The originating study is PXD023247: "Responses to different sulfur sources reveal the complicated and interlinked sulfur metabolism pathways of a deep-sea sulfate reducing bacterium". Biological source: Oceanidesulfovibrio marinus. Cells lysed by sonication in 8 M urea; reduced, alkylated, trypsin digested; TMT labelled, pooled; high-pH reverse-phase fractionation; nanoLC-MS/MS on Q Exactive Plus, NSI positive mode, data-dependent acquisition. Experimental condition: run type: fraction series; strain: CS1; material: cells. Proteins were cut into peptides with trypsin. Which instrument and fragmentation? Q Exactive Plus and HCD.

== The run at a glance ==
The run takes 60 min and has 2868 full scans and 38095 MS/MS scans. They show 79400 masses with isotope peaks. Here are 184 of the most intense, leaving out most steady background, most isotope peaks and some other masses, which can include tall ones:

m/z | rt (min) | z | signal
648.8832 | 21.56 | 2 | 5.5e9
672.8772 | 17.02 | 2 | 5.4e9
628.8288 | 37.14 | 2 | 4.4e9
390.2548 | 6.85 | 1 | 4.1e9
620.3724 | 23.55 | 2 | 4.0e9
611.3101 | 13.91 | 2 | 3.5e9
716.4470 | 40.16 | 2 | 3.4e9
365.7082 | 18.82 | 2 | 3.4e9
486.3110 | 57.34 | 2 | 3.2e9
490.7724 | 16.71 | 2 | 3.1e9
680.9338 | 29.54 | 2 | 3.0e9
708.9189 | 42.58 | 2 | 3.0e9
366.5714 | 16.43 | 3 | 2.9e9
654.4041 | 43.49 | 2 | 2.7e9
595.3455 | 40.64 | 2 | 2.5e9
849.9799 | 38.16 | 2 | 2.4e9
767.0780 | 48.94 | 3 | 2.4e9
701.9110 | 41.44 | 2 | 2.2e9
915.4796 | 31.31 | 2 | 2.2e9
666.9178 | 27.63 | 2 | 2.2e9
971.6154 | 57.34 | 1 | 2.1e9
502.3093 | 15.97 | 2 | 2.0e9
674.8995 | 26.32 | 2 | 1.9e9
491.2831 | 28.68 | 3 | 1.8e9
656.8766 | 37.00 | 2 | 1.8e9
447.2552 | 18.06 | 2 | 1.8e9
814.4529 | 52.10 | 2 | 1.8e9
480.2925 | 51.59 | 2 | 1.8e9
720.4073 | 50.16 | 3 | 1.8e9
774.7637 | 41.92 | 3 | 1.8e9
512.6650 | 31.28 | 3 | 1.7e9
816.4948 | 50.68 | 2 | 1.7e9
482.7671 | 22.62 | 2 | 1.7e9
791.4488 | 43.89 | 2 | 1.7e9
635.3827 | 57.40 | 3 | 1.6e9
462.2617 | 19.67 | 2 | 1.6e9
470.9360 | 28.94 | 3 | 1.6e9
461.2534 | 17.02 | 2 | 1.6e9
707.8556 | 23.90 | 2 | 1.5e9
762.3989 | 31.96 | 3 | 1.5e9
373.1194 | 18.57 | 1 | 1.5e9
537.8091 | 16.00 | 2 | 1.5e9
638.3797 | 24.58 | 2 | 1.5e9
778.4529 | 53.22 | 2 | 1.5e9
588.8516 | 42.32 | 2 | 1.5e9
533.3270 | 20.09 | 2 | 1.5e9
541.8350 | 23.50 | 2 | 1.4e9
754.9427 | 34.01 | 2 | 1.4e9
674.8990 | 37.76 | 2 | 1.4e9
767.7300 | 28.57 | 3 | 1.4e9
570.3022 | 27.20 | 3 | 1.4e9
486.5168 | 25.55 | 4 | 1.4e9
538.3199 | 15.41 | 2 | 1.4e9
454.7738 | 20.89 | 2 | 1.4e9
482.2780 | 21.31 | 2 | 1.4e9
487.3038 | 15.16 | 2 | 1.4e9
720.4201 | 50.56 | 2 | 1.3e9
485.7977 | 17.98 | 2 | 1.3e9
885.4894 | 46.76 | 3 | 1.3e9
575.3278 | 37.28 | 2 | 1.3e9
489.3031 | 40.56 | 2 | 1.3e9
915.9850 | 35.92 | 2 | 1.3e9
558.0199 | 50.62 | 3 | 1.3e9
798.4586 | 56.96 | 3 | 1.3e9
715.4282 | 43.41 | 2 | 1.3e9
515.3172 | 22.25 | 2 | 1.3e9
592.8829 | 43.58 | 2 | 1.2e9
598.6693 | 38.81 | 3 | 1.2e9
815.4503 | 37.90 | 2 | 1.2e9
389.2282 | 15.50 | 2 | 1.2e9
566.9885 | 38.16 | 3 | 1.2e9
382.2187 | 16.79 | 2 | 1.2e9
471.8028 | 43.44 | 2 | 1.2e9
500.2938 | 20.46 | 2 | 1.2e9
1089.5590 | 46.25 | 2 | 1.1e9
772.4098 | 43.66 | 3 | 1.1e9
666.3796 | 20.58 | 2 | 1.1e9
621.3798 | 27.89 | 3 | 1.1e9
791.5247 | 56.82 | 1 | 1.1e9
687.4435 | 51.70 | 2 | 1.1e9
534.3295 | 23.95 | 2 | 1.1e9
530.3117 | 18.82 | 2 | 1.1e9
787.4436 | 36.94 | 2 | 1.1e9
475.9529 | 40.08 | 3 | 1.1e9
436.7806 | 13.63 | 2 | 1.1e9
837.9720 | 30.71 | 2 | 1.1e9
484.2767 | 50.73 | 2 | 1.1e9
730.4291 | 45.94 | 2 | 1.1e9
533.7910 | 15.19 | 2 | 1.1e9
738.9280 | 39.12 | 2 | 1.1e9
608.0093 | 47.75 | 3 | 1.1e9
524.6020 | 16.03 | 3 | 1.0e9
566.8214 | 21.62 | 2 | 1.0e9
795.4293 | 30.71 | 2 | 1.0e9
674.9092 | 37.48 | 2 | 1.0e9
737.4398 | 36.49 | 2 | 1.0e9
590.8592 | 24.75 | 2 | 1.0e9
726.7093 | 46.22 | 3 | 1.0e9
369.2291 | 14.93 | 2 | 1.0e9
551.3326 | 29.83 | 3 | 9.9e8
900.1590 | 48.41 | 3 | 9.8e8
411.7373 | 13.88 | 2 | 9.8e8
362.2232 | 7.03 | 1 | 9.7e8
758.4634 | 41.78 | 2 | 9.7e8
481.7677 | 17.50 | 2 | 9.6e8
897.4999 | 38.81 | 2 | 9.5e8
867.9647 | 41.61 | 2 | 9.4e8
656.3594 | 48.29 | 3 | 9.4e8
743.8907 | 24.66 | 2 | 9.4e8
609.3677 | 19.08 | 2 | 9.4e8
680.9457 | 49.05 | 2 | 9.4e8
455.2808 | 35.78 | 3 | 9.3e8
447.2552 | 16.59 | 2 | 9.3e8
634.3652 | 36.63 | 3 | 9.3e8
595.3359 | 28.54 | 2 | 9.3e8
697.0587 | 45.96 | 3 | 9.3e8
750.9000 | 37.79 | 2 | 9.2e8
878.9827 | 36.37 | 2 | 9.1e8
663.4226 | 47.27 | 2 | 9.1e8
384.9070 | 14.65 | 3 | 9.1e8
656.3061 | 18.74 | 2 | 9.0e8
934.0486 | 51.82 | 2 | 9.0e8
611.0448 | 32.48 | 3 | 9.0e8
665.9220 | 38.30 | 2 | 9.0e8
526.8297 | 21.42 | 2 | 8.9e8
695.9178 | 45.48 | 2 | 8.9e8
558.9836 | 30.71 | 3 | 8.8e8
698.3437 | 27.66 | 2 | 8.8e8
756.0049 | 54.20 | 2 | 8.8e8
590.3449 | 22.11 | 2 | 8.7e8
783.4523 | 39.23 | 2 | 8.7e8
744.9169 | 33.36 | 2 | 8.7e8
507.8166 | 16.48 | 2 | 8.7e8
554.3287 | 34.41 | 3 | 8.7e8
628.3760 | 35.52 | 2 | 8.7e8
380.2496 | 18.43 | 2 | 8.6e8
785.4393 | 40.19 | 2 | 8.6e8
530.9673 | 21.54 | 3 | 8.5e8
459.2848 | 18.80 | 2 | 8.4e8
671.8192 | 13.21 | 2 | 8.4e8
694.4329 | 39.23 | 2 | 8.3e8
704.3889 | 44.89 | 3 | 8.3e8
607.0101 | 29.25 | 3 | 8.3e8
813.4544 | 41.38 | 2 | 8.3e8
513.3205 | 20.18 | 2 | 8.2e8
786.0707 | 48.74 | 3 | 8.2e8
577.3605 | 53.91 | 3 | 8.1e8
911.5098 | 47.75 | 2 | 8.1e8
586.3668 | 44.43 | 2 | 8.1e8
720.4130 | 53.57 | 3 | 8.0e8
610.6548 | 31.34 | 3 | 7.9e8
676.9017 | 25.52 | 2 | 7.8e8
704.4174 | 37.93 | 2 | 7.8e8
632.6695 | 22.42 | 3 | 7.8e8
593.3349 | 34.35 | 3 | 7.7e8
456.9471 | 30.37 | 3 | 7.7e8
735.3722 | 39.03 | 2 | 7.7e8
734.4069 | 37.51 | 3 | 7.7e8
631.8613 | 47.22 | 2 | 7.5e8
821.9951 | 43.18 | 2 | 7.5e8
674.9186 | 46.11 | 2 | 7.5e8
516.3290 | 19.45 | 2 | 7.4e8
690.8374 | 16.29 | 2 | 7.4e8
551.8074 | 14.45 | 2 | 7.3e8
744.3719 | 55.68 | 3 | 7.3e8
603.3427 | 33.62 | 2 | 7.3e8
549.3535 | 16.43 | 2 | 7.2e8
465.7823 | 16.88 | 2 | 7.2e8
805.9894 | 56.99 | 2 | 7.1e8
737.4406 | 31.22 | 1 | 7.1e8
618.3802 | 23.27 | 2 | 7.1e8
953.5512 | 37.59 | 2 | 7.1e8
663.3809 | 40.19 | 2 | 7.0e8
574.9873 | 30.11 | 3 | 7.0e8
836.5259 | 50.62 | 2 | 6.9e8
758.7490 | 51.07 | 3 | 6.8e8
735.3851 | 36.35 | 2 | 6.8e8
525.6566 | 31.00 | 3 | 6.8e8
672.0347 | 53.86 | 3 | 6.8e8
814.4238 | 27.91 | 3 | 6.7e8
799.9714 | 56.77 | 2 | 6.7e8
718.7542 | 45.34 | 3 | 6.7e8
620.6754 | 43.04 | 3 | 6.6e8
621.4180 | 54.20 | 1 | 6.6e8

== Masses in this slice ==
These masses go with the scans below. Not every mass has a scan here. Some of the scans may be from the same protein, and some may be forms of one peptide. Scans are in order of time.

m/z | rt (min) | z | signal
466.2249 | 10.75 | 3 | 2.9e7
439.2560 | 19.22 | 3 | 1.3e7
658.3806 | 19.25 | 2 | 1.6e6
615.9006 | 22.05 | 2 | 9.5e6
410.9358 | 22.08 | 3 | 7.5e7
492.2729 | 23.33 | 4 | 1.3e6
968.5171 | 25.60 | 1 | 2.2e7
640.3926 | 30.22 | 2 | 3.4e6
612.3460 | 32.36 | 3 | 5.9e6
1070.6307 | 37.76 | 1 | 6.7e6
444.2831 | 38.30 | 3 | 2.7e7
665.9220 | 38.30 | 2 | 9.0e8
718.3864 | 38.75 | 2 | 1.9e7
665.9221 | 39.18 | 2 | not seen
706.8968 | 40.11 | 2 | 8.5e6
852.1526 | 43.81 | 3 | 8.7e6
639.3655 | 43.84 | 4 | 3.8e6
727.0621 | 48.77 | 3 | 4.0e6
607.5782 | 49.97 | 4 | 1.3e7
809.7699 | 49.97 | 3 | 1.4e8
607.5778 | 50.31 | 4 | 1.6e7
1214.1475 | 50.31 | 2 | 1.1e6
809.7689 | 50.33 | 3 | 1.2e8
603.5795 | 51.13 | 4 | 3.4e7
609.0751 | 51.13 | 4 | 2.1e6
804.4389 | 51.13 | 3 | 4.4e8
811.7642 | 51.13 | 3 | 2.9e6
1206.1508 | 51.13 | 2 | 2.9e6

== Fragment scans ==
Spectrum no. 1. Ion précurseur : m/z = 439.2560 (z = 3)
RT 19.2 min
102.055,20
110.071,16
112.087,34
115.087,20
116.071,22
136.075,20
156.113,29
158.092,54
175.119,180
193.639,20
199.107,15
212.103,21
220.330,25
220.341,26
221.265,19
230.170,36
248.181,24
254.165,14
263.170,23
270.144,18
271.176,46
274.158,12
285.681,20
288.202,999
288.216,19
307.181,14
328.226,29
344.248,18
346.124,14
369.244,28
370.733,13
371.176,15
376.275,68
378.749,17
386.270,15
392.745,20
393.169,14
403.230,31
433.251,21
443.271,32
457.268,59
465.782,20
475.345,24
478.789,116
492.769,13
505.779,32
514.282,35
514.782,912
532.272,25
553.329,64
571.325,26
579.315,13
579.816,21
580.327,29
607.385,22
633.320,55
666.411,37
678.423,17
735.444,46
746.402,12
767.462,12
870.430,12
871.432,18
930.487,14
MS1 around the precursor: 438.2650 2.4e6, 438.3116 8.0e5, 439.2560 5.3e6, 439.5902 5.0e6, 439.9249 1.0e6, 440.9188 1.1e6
First choice: [TMT6plex]-RPSLTEDLR (confidence 99%)
From: Sulfotransferase (E8L03_05210, A0ABX6NE81)
Ion assignments: E immonium (102.06); R-NH3 immonium (112.09); y1-NH3 (158.09); y1 (175.12); b1²⁺ (193.64); cleaved tag (230.17); y2-NH3 (271.18); b3²⁺ (285.68); y2 (288.20); int TED (346.12); b1 (386.27); b5²⁺ (392.75); y3 (403.23); p-H2O³⁺ (433.25); b6²⁺ (457.27); b7-H2O²⁺ (505.78); b7²⁺ (514.78); y4 (532.27); b3-NH3 (553.33); b8²⁺ (571.33); y5 (633.32); b4-NH3 (666.41); y6 (746.40); b5-NH3 (767.46); y8 (930.49)

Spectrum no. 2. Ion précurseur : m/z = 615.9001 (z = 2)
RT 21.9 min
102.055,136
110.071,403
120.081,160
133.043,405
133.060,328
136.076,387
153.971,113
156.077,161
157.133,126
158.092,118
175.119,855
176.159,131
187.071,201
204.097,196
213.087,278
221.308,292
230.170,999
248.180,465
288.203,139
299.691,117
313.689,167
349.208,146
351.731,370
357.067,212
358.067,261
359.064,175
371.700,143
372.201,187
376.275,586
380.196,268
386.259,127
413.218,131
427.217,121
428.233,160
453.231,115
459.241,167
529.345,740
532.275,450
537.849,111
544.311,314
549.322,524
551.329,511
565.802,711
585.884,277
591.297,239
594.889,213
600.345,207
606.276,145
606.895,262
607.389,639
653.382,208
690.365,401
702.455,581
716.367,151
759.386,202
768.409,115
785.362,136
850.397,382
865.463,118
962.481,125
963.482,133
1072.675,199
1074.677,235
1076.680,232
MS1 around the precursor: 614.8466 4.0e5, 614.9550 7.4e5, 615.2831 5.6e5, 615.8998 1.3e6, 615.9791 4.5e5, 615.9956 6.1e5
First choice: [TMT6plex]-K[TMT6plex]DIAGLR (confidence 85%)
From: Rho termination factor, N-terminal domain (DQK91_04380, A0A6P1ZP84)
Ion assignments: y1-NH3 (158.09); y1 (175.12); cleaved tag (230.17); y2 (288.20); y6-H2O²⁺ (313.69); y5 (529.35); p-H2O²⁺ (606.90); p-NH3²⁺ (607.39); b2 (702.46)

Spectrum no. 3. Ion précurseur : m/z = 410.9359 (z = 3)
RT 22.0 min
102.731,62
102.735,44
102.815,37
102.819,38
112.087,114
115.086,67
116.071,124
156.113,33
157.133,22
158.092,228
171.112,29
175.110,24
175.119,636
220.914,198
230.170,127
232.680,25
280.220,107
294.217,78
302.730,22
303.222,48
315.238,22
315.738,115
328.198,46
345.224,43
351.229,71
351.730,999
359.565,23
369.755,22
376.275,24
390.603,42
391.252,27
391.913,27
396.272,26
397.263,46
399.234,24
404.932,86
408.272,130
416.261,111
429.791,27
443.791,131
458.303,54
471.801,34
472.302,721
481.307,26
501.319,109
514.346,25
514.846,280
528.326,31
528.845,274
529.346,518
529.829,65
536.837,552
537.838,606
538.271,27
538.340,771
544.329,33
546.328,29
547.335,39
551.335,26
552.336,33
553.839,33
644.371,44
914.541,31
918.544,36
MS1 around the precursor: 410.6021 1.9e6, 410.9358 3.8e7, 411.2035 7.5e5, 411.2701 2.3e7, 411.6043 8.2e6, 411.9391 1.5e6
First choice: [TMT6plex]-K[TMT6plex]DIAGLR (confidence 99%)
From: Rho termination factor, N-terminal domain (DQK91_04380, A0A6P1ZP84)
Ion assignments: R-NH3 immonium (112.09); y1-NH3 (158.09); int GL (171.11); y1 (175.12); cleaved tag (230.17); b1²⁺ (294.22); y3-NH3 (328.20); y3 (345.22); b2²⁺ (351.73); y4-NH3 (399.23); p-H2O³⁺ (404.93); b3²⁺ (408.27); y4 (416.26); b4²⁺ (443.79); b5²⁺ (472.30); b6²⁺ (528.85); y5 (529.35); y6 (644.37)

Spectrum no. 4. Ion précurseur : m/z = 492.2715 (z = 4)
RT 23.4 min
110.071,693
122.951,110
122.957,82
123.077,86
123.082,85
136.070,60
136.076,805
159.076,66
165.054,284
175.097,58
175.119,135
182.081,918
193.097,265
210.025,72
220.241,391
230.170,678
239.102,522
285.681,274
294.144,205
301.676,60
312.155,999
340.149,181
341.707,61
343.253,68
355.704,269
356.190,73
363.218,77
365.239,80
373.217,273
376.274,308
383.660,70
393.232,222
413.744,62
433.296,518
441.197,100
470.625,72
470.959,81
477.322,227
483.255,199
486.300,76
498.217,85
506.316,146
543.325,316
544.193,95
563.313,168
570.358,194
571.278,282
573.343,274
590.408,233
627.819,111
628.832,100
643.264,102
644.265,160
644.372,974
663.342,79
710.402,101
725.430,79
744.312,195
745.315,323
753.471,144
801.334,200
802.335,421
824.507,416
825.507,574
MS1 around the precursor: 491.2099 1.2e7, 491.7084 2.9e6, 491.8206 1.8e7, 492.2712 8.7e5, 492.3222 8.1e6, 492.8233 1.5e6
First choice: [TMT6plex]-ITEHMGQDLAAHGK[TMT6plex] (confidence 99%)
From: HAMP domain-containing protein (DQK91_03155, A0A6P1ZKQ8)
Ion assignments: H immonium (110.07); cleaved tag (230.17); y3²⁺ (285.68); b1 (343.25); b4²⁺ (355.70); y1 (376.27); y2 (433.30); y9²⁺ (563.31); y3 (570.36); b8²⁺ (571.28); b3 (573.34); b9²⁺ (627.82); y10²⁺ (628.83); b10²⁺ (663.34); b4 (710.40); y6 (825.51)

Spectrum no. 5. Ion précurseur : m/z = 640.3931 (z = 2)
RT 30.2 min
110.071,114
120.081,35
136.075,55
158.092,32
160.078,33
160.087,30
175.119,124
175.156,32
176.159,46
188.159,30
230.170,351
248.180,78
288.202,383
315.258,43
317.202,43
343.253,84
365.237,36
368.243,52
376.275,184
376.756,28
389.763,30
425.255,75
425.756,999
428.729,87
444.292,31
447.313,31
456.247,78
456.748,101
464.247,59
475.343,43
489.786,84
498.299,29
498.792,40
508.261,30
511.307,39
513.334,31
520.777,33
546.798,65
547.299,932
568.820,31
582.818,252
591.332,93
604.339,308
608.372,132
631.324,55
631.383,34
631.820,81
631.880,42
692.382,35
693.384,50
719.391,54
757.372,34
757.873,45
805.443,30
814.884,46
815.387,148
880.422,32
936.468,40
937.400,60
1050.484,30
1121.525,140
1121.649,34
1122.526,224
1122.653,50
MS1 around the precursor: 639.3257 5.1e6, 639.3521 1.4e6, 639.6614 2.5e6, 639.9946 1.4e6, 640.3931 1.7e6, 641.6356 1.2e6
First choice: [TMT6plex]-SNFGAVVK[TMT6plex] (confidence 90%)
From: Branched-chain amino acid ABC transporter permease (DQK91_05265, A0A6P1ZLT2)
Ion assignments: F immonium (120.08); cleaved tag (230.17); b1 (317.20); y1 (376.28); y2 (475.34); p-H2O²⁺ (631.38); p-NH3²⁺ (631.88); b6 (805.44)

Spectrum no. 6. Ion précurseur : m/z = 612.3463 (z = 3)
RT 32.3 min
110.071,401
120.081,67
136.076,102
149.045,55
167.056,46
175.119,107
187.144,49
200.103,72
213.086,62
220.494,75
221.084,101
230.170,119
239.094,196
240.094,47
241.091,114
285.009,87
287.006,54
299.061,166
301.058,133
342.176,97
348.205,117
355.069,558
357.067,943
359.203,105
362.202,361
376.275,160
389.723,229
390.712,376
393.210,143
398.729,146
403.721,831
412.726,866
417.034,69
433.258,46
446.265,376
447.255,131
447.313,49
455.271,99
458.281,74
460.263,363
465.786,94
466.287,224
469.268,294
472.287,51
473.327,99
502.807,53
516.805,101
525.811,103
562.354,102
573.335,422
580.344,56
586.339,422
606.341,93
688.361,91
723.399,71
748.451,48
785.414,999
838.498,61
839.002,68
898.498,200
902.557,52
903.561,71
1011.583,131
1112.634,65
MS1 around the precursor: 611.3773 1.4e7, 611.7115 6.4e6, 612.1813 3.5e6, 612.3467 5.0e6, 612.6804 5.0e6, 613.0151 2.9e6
First choice: [TMT6plex]-EVQHTLLPDTLPSR (confidence 99%)
From: HAMP domain-containing protein (DQK91_03155, A0A6P1ZKQ8)
Ion assignments: H immonium (110.07); y1 (175.12); int PD (213.09); cleaved tag (230.17); y3-NH3 (342.18); y3 (359.20); b4²⁺ (362.20); y7²⁺ (393.21); b5-H2O²⁺ (403.72); b5²⁺ (412.73); b2 (458.28); b6-H2O²⁺ (460.26); b6²⁺ (469.27); y4 (472.29); b7-H2O²⁺ (516.81); b7²⁺ (525.81); y5 (573.34); b3 (586.34); p-H2O³⁺ (606.34); y6 (688.36); b4 (723.40); y7 (785.41); y8 (898.50); y9 (1011.58); y10 (1112.63)

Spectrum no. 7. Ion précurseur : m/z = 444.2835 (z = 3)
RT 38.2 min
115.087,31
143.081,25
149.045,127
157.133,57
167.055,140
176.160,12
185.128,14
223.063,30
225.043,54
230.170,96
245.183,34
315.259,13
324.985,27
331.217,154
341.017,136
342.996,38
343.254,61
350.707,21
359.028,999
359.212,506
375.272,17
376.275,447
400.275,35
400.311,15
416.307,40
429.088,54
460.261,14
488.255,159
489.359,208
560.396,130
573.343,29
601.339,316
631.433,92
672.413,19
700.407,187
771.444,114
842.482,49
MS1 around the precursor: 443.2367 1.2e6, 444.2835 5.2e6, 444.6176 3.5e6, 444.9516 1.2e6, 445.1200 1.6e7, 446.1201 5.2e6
First choice: [TMT6plex]-EELVAAIK[TMT6plex] (confidence 99%)
From: Rho termination factor, N-terminal domain (DQK91_04380, A0A6P1ZP84)
Ion assignments: int AA-CO (115.09); int AA (143.08); int AI-CO (157.13); int AI (185.13); cleaved tag (230.17); y2²⁺ (245.18); a1 (331.22); b1 (359.21); y1 (376.28); a2 (460.26); b2 (488.26); y2 (489.36); y3 (560.40); a3 (573.34); b3 (601.34); y4 (631.43); a4 (672.41); b4 (700.41); b5 (771.44); b6 (842.48)

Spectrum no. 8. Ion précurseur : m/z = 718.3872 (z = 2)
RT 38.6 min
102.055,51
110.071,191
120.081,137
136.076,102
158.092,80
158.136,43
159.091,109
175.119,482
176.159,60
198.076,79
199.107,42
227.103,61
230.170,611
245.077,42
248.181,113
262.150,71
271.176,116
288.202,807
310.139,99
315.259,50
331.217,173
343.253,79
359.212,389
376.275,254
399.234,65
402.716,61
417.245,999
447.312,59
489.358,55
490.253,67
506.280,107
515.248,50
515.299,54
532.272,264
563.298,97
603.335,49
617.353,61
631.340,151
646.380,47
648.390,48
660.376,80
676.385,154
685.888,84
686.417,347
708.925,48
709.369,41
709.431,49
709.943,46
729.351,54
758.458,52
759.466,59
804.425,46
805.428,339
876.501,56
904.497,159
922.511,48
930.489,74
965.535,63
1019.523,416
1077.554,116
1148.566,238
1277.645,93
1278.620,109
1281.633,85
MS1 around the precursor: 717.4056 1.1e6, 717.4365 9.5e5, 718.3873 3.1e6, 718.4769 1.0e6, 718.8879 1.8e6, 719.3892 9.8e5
First choice: [TMT6plex]-EFGIEVN[Deamidated]EIR (confidence 99%)
From: Small ribosomal subunit protein uS3 (rpsC, A0A6P1ZF95)
Ion assignments: E immonium (102.06); F immonium (120.08); y1-NH3 (158.09); y1 (175.12); cleaved tag (230.17); int N[Deamidated]E (245.08); y2-NH3 (271.18); y2 (288.20); a1 (331.22); b1 (359.21); y3-H2O (399.23); y3 (417.25); b2 (506.28); y4-NH3 (515.25); y4 (532.27); b3 (563.30); y5 (631.34); a4 (648.39); b4 (676.39); b5 (805.43); a6 (876.50); b6 (904.50); y8 (930.49); b7 (1019.52); y9 (1077.55); b8 (1148.57)

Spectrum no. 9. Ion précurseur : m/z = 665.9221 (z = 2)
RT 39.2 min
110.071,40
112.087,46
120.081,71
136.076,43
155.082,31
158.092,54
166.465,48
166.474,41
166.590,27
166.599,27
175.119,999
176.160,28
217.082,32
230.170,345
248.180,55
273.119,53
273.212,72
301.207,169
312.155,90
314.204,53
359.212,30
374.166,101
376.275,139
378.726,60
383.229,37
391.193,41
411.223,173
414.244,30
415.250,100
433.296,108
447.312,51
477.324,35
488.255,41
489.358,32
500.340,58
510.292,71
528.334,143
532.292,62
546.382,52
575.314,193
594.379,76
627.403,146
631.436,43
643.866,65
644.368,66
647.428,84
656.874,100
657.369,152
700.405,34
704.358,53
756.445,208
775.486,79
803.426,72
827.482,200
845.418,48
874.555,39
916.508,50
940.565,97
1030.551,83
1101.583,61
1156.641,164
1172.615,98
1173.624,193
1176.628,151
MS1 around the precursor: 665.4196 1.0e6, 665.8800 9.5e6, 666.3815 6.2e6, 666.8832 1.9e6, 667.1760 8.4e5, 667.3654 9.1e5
The same neutral mass as scan 7, in a different charge state. Shared peaks include scan 7's b1, b2, b4, y1, y2 and y4.
First choice: [TMT6plex]-EELVAAIK[TMT6plex] (confidence 90%)
From: Rho termination factor, N-terminal domain (DQK91_04380, A0A6P1ZP84)
Ion assignments: cleaved tag (230.17); b1 (359.21); y1 (376.28); b2 (488.26); y2 (489.36); y4 (631.44); b4 (700.41)

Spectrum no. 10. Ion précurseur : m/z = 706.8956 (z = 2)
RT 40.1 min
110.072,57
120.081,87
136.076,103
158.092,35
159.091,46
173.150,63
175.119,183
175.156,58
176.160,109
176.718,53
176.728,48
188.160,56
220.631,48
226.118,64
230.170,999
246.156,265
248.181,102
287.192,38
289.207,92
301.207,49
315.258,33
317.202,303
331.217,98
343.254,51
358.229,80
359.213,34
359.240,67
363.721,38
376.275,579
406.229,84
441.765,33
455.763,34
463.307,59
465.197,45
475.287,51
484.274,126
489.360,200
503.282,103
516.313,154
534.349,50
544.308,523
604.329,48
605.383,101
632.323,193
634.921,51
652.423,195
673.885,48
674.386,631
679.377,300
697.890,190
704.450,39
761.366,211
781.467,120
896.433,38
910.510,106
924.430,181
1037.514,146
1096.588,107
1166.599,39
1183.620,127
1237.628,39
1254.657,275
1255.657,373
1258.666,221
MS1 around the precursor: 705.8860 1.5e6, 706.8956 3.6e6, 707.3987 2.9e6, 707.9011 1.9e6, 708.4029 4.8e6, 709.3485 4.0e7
First choice: [TMT6plex]-SWEEYIK[TMT6plex] (confidence 99%)
From: Sulfotransferase (E8L03_05210, A0ABX6NE81)
Ion assignments: Y immonium (136.08); W immonium (159.09); cleaved tag (230.17); a1 (289.21); b1 (317.20); y1 (376.28); a2 (475.29); y2 (489.36); b2 (503.28); a3 (604.33); b3 (632.32); y3 (652.42); p-H2O²⁺ (697.89); b4 (761.37); y4 (781.47); a5 (896.43); y5 (910.51); b5 (924.43); b6 (1037.51); y6 (1096.59)

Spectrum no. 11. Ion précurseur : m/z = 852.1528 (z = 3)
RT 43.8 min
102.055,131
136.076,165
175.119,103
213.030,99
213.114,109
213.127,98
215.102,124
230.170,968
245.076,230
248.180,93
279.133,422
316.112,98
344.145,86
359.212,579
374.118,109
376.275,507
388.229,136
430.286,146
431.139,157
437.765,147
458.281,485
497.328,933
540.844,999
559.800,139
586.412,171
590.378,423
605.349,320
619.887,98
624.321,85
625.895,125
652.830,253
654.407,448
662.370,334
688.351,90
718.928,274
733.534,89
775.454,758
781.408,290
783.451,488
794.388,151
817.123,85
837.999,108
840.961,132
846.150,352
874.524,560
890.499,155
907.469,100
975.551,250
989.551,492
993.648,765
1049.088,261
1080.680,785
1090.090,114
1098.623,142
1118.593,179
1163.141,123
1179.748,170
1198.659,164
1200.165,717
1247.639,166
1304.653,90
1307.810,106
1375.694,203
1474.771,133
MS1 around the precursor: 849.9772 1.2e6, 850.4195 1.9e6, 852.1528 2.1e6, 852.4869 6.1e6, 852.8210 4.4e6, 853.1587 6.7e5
First choice: [TMT6plex]-EVFGIVDEEGAVSPYK[TMT6plex]K[TMT6plex] (confidence 99%)
From: Rho termination factor, N-terminal domain (DQK91_04380, A0A6P1ZP84)
Ion assignments: E immonium (102.06); Y immonium (136.08); int VD (215.10); cleaved tag (230.17); int DE (245.08); int EEG (316.11); int VDE (344.15); b1 (359.21); int DEE (374.12); y1 (376.28); a2 (430.29); int DEEG (431.14); b2 (458.28); y4²⁺ (497.33); y5²⁺ (540.84); y6²⁺ (590.38); b3 (605.35); y7²⁺ (625.90); y8²⁺ (654.41); b4 (662.37); y9²⁺ (718.93); y2 (733.53); b5 (775.45); y10²⁺ (783.45); y11²⁺ (840.96); p-H2O³⁺ (846.15); b6 (874.52); y12²⁺ (890.50); y14²⁺ (975.55); b7 (989.55); y4 (993.65); y15²⁺ (1049.09); y5 (1080.68); b16²⁺ (1090.09); y16²⁺ (1098.62); b8 (1118.59); y6 (1179.75); b9 (1247.64); b10 (1304.65); y8 (1307.81); b11 (1375.69); b12 (1474.77)

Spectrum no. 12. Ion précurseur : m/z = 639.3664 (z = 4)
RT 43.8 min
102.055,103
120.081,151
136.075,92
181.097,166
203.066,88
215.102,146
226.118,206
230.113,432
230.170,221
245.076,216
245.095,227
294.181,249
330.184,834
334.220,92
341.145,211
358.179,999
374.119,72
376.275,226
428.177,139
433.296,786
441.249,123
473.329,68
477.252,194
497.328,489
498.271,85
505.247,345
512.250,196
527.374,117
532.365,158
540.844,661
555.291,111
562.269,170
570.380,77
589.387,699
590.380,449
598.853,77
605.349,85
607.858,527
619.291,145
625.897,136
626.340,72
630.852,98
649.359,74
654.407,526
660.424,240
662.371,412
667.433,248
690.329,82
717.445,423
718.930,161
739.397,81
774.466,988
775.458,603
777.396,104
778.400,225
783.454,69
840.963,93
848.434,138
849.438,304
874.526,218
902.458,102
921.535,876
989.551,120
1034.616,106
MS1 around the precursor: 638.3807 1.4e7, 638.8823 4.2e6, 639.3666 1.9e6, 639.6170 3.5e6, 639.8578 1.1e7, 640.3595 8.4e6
Same neutral mass as scan 11, in a different charge state and at about the same time. Shared peaks include scan 11's y4²⁺, y5²⁺, y6²⁺, y7²⁺, y8²⁺, y9²⁺, y10²⁺ and y11²⁺.
First choice: [TMT6plex]-EVFGIVDEEGAVSPYK[TMT6plex]K[TMT6plex] (confidence 99%)
From: Rho termination factor, N-terminal domain (DQK91_04380, A0A6P1ZP84)
Ion assignments: E immonium (102.06); F immonium (120.08); Y immonium (136.08); cleaved tag (230.17); int DEE (374.12); y1 (376.28); y4²⁺ (497.33); y5²⁺ (540.84); y6²⁺ (590.38); b3 (605.35); y7²⁺ (625.90); y8²⁺ (654.41); b4 (662.37); y9²⁺ (718.93); b5 (775.46); y10²⁺ (783.45); y11²⁺ (840.96); b6 (874.53); b7 (989.55)

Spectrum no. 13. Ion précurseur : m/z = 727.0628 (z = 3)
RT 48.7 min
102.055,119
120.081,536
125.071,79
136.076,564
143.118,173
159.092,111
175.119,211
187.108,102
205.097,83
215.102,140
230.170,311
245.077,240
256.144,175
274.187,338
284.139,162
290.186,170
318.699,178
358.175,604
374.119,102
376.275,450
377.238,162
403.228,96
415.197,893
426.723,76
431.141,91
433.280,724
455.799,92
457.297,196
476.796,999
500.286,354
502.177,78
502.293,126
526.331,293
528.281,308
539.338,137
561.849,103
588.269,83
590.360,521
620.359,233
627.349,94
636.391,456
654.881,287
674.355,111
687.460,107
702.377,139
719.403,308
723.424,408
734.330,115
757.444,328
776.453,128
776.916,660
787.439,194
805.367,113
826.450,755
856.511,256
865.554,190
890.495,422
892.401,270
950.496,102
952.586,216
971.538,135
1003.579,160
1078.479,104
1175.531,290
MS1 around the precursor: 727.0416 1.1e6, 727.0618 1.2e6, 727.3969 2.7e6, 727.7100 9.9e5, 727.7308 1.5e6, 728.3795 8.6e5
First choice: [TMT6plex]-E[Dehydrated]VFGIVDEEGAVSPYK[TMT6plex] (confidence 35%)
From: Rho termination factor, N-terminal domain (DQK91_04380, A0A6P1ZP84), if the peptide is right
Ion assignments: E immonium (102.06); F immonium (120.08); Y immonium (136.08); cleaved tag (230.17); y3²⁺ (318.70); int DEE (374.12); y1 (376.28); int DEEG (431.14); y2 (539.34); y3 (636.39); y4 (723.42); b5 (757.44); b6 (856.51); b7 (971.54)

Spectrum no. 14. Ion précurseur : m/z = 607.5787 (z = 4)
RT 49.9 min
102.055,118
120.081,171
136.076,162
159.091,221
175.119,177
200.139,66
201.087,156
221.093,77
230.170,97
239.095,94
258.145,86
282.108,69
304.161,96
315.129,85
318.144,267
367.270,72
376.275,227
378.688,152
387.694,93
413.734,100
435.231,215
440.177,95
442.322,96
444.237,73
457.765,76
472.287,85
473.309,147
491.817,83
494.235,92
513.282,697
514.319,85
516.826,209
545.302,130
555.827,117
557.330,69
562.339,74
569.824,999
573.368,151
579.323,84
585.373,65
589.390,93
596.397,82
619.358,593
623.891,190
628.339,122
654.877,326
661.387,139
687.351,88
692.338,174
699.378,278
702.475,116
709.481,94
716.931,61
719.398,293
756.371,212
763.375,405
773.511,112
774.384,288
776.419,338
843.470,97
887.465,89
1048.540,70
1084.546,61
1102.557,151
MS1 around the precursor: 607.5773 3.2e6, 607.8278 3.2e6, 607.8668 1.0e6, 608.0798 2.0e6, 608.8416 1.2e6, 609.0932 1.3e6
First choice: [TMT6plex]-RPEVDAQLVAENIAM[Oxidation]QLER (confidence 99%)
From: Small ribosomal subunit protein uS3 (rpsC, A0A6P1ZF95)
Ion assignments: E immonium (102.06); y1 (175.12); int AE (201.09); cleaved tag (230.17); y2 (304.16); int DAQ (315.13); b5²⁺ (413.73); b7²⁺ (513.28); y4 (545.30); b8²⁺ (569.82); b9²⁺ (619.36); y5-CH4SO (628.34); b10²⁺ (654.88); y5 (692.34); y6-CH4SO (699.38); b11²⁺ (719.40); y6 (763.38); b12²⁺ (776.42)

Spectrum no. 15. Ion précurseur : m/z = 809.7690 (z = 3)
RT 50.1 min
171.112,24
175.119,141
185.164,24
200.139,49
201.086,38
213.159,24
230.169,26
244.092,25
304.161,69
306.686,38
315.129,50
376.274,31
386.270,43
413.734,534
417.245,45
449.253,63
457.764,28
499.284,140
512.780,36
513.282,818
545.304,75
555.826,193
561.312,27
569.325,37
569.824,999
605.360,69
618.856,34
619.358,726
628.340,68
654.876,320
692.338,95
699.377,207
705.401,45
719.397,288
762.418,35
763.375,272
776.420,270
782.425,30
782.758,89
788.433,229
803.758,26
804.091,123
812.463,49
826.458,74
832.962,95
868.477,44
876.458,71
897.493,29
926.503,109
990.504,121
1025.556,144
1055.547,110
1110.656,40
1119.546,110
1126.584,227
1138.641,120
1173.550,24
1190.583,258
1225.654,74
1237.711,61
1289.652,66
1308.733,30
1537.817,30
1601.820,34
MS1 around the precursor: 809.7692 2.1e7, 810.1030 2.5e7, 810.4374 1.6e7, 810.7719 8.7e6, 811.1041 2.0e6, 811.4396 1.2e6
The same neutral mass as scan 14, at another charge and at about the same time. The peaks in common include scan 14's b10²⁺, b11²⁺, b12²⁺, y1, y2, y4, y5 and y6.
First choice: [TMT6plex]-RPEVDAQLVAENIAM[Oxidation]QLER (confidence 99%)
From: Small ribosomal subunit protein uS3 (rpsC, A0A6P1ZF95)
Ion assignments: int VA (171.11); y1 (175.12); int LV-CO (185.16); int AE (201.09); int LV (213.16); cleaved tag (230.17); int EN (244.09); y2 (304.16); b3²⁺ (306.69); int DAQ (315.13); b1 (386.27); b5²⁺ (413.73); y3 (417.25); b6²⁺ (449.25); b7²⁺ (513.28); y4 (545.30); b8-NH3²⁺ (561.31); b8²⁺ (569.82); b9²⁺ (619.36); y5-CH4SO (628.34); b10²⁺ (654.88); y5 (692.34); y6-CH4SO (699.38); b11²⁺ (719.40); y6 (763.38); b12²⁺ (776.42); p-CH4SO³⁺ (788.43); p-H2O³⁺ (803.76); p-NH3³⁺ (804.09); y7-CH4SO (812.46); b5 (826.46); b13²⁺ (832.96); b14²⁺ (868.48); y7 (876.46); b6 (897.49); y8-CH4SO (926.50); y8 (990.50); b7 (1025.56); y9-CH4SO (1055.55); y9 (1119.55); y10-CH4SO (1126.58); b8 (1138.64); y10-NH3 (1173.55); y10 (1190.58); y11-CH4SO (1225.65); b9 (1237.71); y11 (1289.65); b10 (1308.73); y14 (1601.82)

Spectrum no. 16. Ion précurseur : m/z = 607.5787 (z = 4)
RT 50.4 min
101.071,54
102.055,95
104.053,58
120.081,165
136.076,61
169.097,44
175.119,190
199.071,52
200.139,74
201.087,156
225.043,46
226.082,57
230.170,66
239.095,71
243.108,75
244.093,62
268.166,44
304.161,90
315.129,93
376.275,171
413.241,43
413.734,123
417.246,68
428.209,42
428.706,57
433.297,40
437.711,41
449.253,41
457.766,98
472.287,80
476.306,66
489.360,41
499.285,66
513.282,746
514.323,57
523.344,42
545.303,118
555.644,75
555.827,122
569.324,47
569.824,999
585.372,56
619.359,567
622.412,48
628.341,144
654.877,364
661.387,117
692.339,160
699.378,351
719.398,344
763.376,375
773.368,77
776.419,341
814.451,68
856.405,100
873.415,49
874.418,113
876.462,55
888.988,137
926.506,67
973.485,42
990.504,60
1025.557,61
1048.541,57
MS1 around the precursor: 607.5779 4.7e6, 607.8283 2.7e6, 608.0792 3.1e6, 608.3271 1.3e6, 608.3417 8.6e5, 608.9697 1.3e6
The same precursor as scan 14. Recurring here: that scan's b10²⁺, b11²⁺, b12²⁺, y1, y2, y4, y5 and y6.
First choice: [TMT6plex]-RPEVDAQLVAENIAM[Oxidation]QLER (confidence 99%)
From: Small ribosomal subunit protein uS3 (rpsC, A0A6P1ZF95)
Ion assignments: Q immonium (101.07); E immonium (102.06); M immonium (104.05); y1 (175.12); int AE (201.09); int EN-H2O (226.08); cleaved tag (230.17); int EN (244.09); y2 (304.16); int DAQ (315.13); int LVAE (413.24); b5²⁺ (413.73); y3 (417.25); b6²⁺ (449.25); b7²⁺ (513.28); y4 (545.30); b8²⁺ (569.82); b9²⁺ (619.36); y5-CH4SO (628.34); b10²⁺ (654.88); y5 (692.34); y6-CH4SO (699.38); b11²⁺ (719.40); y6 (763.38); b12²⁺ (776.42); y7 (876.46); y8-CH4SO (926.51); y8-NH3 (973.49); y8 (990.50); b7 (1025.56)
Probable second peptide in the scan: [TMT6plex]-GVQFIGAGYDIPSIR, charge 3, m/z 608.01; its peaks: y4 (472.29); y5 (585.37); b4 (661.39); y10 (1048.54)

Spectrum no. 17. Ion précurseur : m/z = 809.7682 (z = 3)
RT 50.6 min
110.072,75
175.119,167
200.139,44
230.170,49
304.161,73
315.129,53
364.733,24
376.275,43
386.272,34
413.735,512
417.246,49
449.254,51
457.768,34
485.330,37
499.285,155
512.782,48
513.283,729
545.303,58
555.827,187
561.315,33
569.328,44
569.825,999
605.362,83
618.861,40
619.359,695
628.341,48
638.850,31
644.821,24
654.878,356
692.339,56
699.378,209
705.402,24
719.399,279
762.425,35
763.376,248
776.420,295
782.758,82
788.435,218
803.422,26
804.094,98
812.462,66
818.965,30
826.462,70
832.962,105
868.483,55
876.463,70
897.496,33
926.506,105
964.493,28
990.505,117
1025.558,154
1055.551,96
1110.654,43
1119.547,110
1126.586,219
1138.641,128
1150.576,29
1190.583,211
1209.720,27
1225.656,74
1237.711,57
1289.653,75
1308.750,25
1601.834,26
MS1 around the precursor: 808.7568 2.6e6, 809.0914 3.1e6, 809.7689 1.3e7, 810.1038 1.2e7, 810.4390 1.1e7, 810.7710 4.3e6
Same precursor as scan 15. The peaks in common include scan 15's y5, y6, y7, y8, y9, y10, y11 and y14.
First choice: [TMT6plex]-RPEVDAQLVAENIAM[Oxidation]QLER (confidence 99%)
From: Small ribosomal subunit protein uS3 (rpsC, A0A6P1ZF95)
Ion assignments: y1 (175.12); cleaved tag (230.17); y2 (304.16); int DAQ (315.13); b1 (386.27); b5²⁺ (413.74); y3 (417.25); b6²⁺ (449.25); b7²⁺ (513.28); y4 (545.30); b8-NH3²⁺ (561.32); b8²⁺ (569.83); b9²⁺ (619.36); y5-CH4SO (628.34); b10²⁺ (654.88); y5 (692.34); y6-CH4SO (699.38); b11²⁺ (719.40); y6 (763.38); b12²⁺ (776.42); p-CH4SO³⁺ (788.44); p-NH3³⁺ (804.09); y7-CH4SO (812.46); b5 (826.46); b13²⁺ (832.96); b14²⁺ (868.48); y7 (876.46); b6 (897.50); y8-CH4SO (926.51); y8 (990.51); b7 (1025.56); y9-CH4SO (1055.55); a8 (1110.65); y9 (1119.55); y10-CH4SO (1126.59); b8 (1138.64); y10 (1190.58); a9 (1209.72); y11-CH4SO (1225.66); b9 (1237.71); y11 (1289.65); b10 (1308.75); y14 (1601.83)

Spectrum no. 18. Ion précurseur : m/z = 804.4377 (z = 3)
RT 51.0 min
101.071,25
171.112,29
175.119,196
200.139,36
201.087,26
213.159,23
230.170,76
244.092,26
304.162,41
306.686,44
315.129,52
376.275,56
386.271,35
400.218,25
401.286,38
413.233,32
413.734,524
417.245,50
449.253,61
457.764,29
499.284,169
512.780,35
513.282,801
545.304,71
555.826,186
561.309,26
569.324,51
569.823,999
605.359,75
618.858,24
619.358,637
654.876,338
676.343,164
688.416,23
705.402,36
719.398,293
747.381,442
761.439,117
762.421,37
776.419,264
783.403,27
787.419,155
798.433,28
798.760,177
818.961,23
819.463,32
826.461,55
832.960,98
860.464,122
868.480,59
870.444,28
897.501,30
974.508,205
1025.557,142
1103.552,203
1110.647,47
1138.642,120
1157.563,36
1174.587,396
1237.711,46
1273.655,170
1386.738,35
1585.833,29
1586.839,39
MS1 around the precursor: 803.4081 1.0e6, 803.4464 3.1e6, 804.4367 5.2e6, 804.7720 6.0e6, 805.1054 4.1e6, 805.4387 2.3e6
Against scan 17, this peptide measures about 15.99 Da lighter. Shared peaks include that scan's b11²⁺, b12²⁺, b13²⁺, b14²⁺, y1, y2, y3 and y4. Shifted by that mass: scan 17's y5 to 676.34, y6 to 747.38, y7 to 860.46, y8 to 974.51, y9 to 1103.55.
First choice: [TMT6plex]-RPEVDAQLVAENIAMQLER (confidence 99%)
From: Small ribosomal subunit protein uS3 (rpsC, A0A6P1ZF95)
Ion assignments: Q immonium (101.07); int VA (171.11); y1 (175.12); int AE (201.09); int LV (213.16); cleaved tag (230.17); int EN (244.09); y2 (304.16); b3²⁺ (306.69); int DAQ (315.13); b1 (386.27); y3-NH3 (400.22); b5²⁺ (413.73); y3 (417.25); b6²⁺ (449.25); b7²⁺ (513.28); y4 (545.30); b8-NH3²⁺ (561.31); b8²⁺ (569.82); b9²⁺ (619.36); b10²⁺ (654.88); y5 (676.34); b11²⁺ (719.40); y6 (747.38); b12²⁺ (776.42); p-H2O³⁺ (798.43); p-NH3³⁺ (798.76); b5 (826.46); b13²⁺ (832.96); y7 (860.46); b14²⁺ (868.48); b6 (897.50); y8 (974.51); b7 (1025.56); y9 (1103.55); a8 (1110.65); b8 (1138.64); y10-NH3 (1157.56); y10 (1174.59); b9 (1237.71); y11 (1273.66); y12 (1386.74); y14 (1585.83); y14 13C (1586.84)

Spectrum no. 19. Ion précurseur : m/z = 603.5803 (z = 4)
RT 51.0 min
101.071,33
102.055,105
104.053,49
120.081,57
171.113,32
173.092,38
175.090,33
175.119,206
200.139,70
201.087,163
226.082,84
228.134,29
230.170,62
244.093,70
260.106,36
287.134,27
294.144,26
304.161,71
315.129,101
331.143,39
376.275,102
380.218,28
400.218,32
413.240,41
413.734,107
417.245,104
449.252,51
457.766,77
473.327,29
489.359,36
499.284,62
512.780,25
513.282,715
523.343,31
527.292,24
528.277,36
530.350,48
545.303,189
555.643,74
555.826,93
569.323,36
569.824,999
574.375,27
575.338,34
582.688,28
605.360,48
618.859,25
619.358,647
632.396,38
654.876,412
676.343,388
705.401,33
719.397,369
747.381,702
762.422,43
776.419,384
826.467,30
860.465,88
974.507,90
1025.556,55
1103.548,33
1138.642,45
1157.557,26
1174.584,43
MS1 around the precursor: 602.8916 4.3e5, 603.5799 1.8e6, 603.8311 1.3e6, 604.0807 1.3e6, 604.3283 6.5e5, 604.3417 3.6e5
The same neutral mass as scan 18, at another charge and at about the same time. The peaks in common include scan 18's y3, y4, y5, y6, y7, y8, y9 and y10.
First choice: [TMT6plex]-RPEVDAQLVAENIAMQLER (confidence 99%)
From: Small ribosomal subunit protein uS3 (rpsC, A0A6P1ZF95)
Ion assignments: Q immonium (101.07); E immonium (102.06); M immonium (104.05); int VA (171.11); int AE-CO (173.09); y1 (175.12); int NI-CO (200.14); int AE (201.09); int EN-H2O (226.08); int NI (228.13); cleaved tag (230.17); int EN (244.09); int MQ (260.11); y2-NH3 (287.13); y2 (304.16); int DAQ (315.13); int AMQ (331.14); y3-NH3 (400.22); int LVAE (413.24); b5²⁺ (413.73); y3 (417.25); b6²⁺ (449.25); b7²⁺ (513.28); y4-H2O (527.29); y4-NH3 (528.28); y4 (545.30); b8²⁺ (569.82); b9²⁺ (619.36); b10²⁺ (654.88); y5 (676.34); b11²⁺ (719.40); y6 (747.38); b12²⁺ (776.42); b5 (826.47); y7 (860.47); y8 (974.51); b7 (1025.56); y9 (1103.55); b8 (1138.64); y10-NH3 (1157.56); y10 (1174.58)

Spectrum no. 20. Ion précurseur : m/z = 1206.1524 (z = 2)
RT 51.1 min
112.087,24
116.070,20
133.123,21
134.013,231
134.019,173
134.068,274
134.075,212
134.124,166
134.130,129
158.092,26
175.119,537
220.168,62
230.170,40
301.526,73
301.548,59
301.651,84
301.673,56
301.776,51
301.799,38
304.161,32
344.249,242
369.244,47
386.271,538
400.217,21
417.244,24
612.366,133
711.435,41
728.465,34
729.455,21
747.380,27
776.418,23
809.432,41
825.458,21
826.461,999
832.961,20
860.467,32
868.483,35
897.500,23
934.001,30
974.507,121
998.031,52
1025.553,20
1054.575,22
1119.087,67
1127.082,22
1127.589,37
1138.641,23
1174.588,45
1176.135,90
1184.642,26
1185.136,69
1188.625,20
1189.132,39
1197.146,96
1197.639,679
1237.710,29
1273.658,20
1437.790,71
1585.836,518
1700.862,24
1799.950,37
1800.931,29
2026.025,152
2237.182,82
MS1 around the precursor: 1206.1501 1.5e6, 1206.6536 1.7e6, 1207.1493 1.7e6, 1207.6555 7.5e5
The same neutral mass as scan 18, in a different charge state and at about the same time. Shared peaks include scan 18's y2, y3, y6, y7, y8, y10, y11 and y14.
First choice: [TMT6plex]-RPEVDAQLVAENIAMQLER (confidence 99%)
From: Small ribosomal subunit protein uS3 (rpsC, A0A6P1ZF95)
Ion assignments: R-NH3 immonium (112.09); y1-NH3 (158.09); y1 (175.12); cleaved tag (230.17); y2 (304.16); b1 (386.27); y3-NH3 (400.22); y3 (417.24); b3 (612.37); b4 (711.44); y6 (747.38); b12²⁺ (776.42); b5-NH3 (809.43); b5 (826.46); b13²⁺ (832.96); y7 (860.47); b14²⁺ (868.48); b6 (897.50); b15²⁺ (934.00); y8 (974.51); b16²⁺ (998.03); b7 (1025.55); b17²⁺ (1054.58); b18²⁺ (1119.09); b8 (1138.64); y10 (1174.59); p-H2O²⁺ (1197.15); p-NH3²⁺ (1197.64); b9 (1237.71); y11 (1273.66); b11 (1437.79); y14 (1585.84); y15 (1700.86); y18 (2026.03); b18 (2237.18)

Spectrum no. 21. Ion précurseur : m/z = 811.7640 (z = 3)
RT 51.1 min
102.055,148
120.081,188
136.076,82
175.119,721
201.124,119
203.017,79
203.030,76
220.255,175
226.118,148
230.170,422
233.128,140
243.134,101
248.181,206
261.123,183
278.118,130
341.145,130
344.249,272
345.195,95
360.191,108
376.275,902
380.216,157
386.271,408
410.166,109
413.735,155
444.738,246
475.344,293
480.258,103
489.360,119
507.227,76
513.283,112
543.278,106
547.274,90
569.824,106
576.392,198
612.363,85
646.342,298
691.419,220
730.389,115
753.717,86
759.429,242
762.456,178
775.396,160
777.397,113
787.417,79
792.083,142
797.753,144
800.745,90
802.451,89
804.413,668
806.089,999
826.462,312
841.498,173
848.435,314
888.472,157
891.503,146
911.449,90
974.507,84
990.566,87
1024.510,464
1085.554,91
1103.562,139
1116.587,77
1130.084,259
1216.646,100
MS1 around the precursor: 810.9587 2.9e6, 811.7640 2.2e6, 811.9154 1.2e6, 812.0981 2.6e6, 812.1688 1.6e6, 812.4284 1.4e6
First choice: [TMT6plex]-RPEVDAQLVAENIAMQLER and a sodium ion in place of a proton (+21.982 Da), position not fixed by the fragments (confidence 40%)
From: Small ribosomal subunit protein uS3 (rpsC, A0A6P1ZF95), if the peptide is right
Ion assignments: E immonium (102.06); y1 (175.12); cleaved tag (230.17); b1 (386.27); b5²⁺ (413.74); b7²⁺ (513.28); b8²⁺ (569.82); b3 (612.36); b11²⁺ (730.39); b12²⁺ (787.42); y14²⁺ (804.41); p-NH3³⁺ (806.09); b5 (826.46); y8 (974.51); y18²⁺ (1024.51); b18²⁺ (1130.08)

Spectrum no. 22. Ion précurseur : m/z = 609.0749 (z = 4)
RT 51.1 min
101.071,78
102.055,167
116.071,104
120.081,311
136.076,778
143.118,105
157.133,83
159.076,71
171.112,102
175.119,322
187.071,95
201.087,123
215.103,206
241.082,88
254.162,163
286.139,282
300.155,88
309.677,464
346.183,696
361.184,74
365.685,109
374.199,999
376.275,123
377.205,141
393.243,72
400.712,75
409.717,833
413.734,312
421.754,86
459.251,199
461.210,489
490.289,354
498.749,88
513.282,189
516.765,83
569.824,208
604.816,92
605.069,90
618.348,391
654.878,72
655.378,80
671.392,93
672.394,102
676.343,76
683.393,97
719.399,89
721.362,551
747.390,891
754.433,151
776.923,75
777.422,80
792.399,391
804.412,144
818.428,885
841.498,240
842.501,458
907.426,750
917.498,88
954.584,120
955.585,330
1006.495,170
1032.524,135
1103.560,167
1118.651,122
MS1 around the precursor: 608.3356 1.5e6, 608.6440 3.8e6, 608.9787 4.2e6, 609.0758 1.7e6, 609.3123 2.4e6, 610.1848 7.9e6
First choice: not identified

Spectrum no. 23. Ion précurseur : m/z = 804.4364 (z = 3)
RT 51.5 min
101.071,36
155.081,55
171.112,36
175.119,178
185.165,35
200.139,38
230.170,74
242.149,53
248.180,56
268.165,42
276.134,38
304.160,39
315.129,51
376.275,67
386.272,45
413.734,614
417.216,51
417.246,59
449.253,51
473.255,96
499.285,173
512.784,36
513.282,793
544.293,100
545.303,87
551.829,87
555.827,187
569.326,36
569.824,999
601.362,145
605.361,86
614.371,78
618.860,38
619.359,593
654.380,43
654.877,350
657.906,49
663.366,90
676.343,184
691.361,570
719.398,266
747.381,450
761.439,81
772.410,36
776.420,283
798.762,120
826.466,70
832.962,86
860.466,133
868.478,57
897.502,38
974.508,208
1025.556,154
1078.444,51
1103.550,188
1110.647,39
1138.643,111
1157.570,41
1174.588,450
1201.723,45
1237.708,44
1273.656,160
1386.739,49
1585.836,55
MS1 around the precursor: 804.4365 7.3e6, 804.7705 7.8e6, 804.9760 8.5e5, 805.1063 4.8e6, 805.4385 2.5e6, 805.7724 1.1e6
Same neutral mass as scan 20, at another charge and at about the same time. Recurring here: that scan's y2, y3, y6, y7, y8, y10, y11 and y14.
First choice: [TMT6plex]-RPEVDAQLVAENIAMQLER (confidence 99%)
From: Small ribosomal subunit protein uS3 (rpsC, A0A6P1ZF95)
Ion assignments: Q immonium (101.07); int VA (171.11); y1 (175.12); cleaved tag (230.17); int QL (242.15); y2 (304.16); int DAQ (315.13); b1 (386.27); b5²⁺ (413.73); y3 (417.25); b6²⁺ (449.25); b7²⁺ (513.28); y4 (545.30); b8²⁺ (569.82); b9²⁺ (619.36); b10²⁺ (654.88); y5 (676.34); b11²⁺ (719.40); y6 (747.38); b12²⁺ (776.42); p-NH3³⁺ (798.76); b5 (826.47); b13²⁺ (832.96); y7 (860.47); b14²⁺ (868.48); b6 (897.50); y8 (974.51); b7 (1025.56); y9 (1103.55); a8 (1110.65); b8 (1138.64); y10-NH3 (1157.57); y10 (1174.59); b9 (1237.71); y11 (1273.66); y12 (1386.74); y14 (1585.84)

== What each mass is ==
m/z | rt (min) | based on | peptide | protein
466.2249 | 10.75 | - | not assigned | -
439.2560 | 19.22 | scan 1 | [TMT6plex]-RPSLTEDLR | Sulfotransferase (A0ABX6NE81)
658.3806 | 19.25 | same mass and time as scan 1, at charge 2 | [TMT6plex]-RPSLTEDLR | Sulfotransferase (A0ABX6NE81)
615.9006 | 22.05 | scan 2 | [TMT6plex]-K[TMT6plex]DIAGLR | Rho termination factor, N-terminal domain (A0A6P1ZP84)
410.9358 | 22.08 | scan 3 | [TMT6plex]-K[TMT6plex]DIAGLR | Rho termination factor, N-terminal domain (A0A6P1ZP84)
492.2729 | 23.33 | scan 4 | [TMT6plex]-ITEHMGQDLAAHGK[TMT6plex] | HAMP domain-containing protein (A0A6P1ZKQ8)
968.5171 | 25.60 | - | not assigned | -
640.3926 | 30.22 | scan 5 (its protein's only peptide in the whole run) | [TMT6plex]-SNFGAVVK[TMT6plex] | Branched-chain amino acid ABC transporter permease (A0A6P1ZLT2) (rests on one peptide)
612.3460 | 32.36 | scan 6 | [TMT6plex]-EVQHTLLPDTLPSR | HAMP domain-containing protein (A0A6P1ZKQ8)
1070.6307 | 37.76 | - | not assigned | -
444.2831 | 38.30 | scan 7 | [TMT6plex]-EELVAAIK[TMT6plex] | Rho termination factor, N-terminal domain (A0A6P1ZP84)
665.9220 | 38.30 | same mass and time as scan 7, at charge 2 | [TMT6plex]-EELVAAIK[TMT6plex] | Rho termination factor, N-terminal domain (A0A6P1ZP84)
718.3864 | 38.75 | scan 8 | [TMT6plex]-EFGIEVN[Deamidated]EIR | rpsC
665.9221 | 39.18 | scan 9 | [TMT6plex]-EELVAAIK[TMT6plex] | Rho termination factor, N-terminal domain (A0A6P1ZP84)
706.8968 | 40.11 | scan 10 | [TMT6plex]-SWEEYIK[TMT6plex] | Sulfotransferase (A0ABX6NE81)
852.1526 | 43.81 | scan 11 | [TMT6plex]-EVFGIVDEEGAVSPYK[TMT6plex]K[TMT6plex] | Rho termination factor, N-terminal domain (A0A6P1ZP84)
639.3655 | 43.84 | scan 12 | [TMT6plex]-EVFGIVDEEGAVSPYK[TMT6plex]K[TMT6plex] | Rho termination factor, N-terminal domain (A0A6P1ZP84)
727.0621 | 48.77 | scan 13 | [TMT6plex]-E[Dehydrated]VFGIVDEEGAVSPYK[TMT6plex] (only a guess) | Rho termination factor, N-terminal domain (A0A6P1ZP84), if the peptide is right
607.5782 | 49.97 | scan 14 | [TMT6plex]-RPEVDAQLVAENIAM[Oxidation]QLER | rpsC
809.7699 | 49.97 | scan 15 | [TMT6plex]-RPEVDAQLVAENIAM[Oxidation]QLER | rpsC
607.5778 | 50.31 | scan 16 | [TMT6plex]-RPEVDAQLVAENIAM[Oxidation]QLER | rpsC
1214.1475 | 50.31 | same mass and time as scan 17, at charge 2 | [TMT6plex]-RPEVDAQLVAENIAM[Oxidation]QLER | rpsC
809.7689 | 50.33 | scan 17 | [TMT6plex]-RPEVDAQLVAENIAM[Oxidation]QLER | rpsC
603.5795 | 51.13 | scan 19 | [TMT6plex]-RPEVDAQLVAENIAMQLER | rpsC
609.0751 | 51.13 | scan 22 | not assigned | -
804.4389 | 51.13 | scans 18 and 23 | [TMT6plex]-RPEVDAQLVAENIAMQLER | rpsC
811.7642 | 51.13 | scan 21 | [TMT6plex]-RPEVDAQLVAENIAMQLER plus a sodium ion in place of a proton (+21.982 Da), site not determined (only a guess) | rpsC, if the peptide is right
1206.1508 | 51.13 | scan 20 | [TMT6plex]-RPEVDAQLVAENIAMQLER | rpsC

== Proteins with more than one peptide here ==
- Scans 1 and 10: 2 peptides of Sulfotransferase (E8L03_05210, A0ABX6NE81). These scans cover residues 252-258 and 460-468 of its 498 residues.
- Scans 2, 3, 7, 9, 11 and 12: 3 peptides of Rho termination factor, N-terminal domain (DQK91_04380, A0A6P1ZP84). These scans cover residues 26-50 and 57-63 of its 96 residues. Scan 13 may belong here too.
- Scans 4 and 6: 2 peptides of HAMP domain-containing protein (DQK91_03155, A0A6P1ZKQ8). These scans cover residues 29-42 and 477-490 of its 727 residues.
- Scans 8, 14, 15, 16, 17, 18, 19, 20 and 23: 2 peptides of Small ribosomal subunit protein uS3 (rpsC, A0A6P1ZF95). These scans cover residues 97-125 of its 213 residues. Scan 21 may belong here too.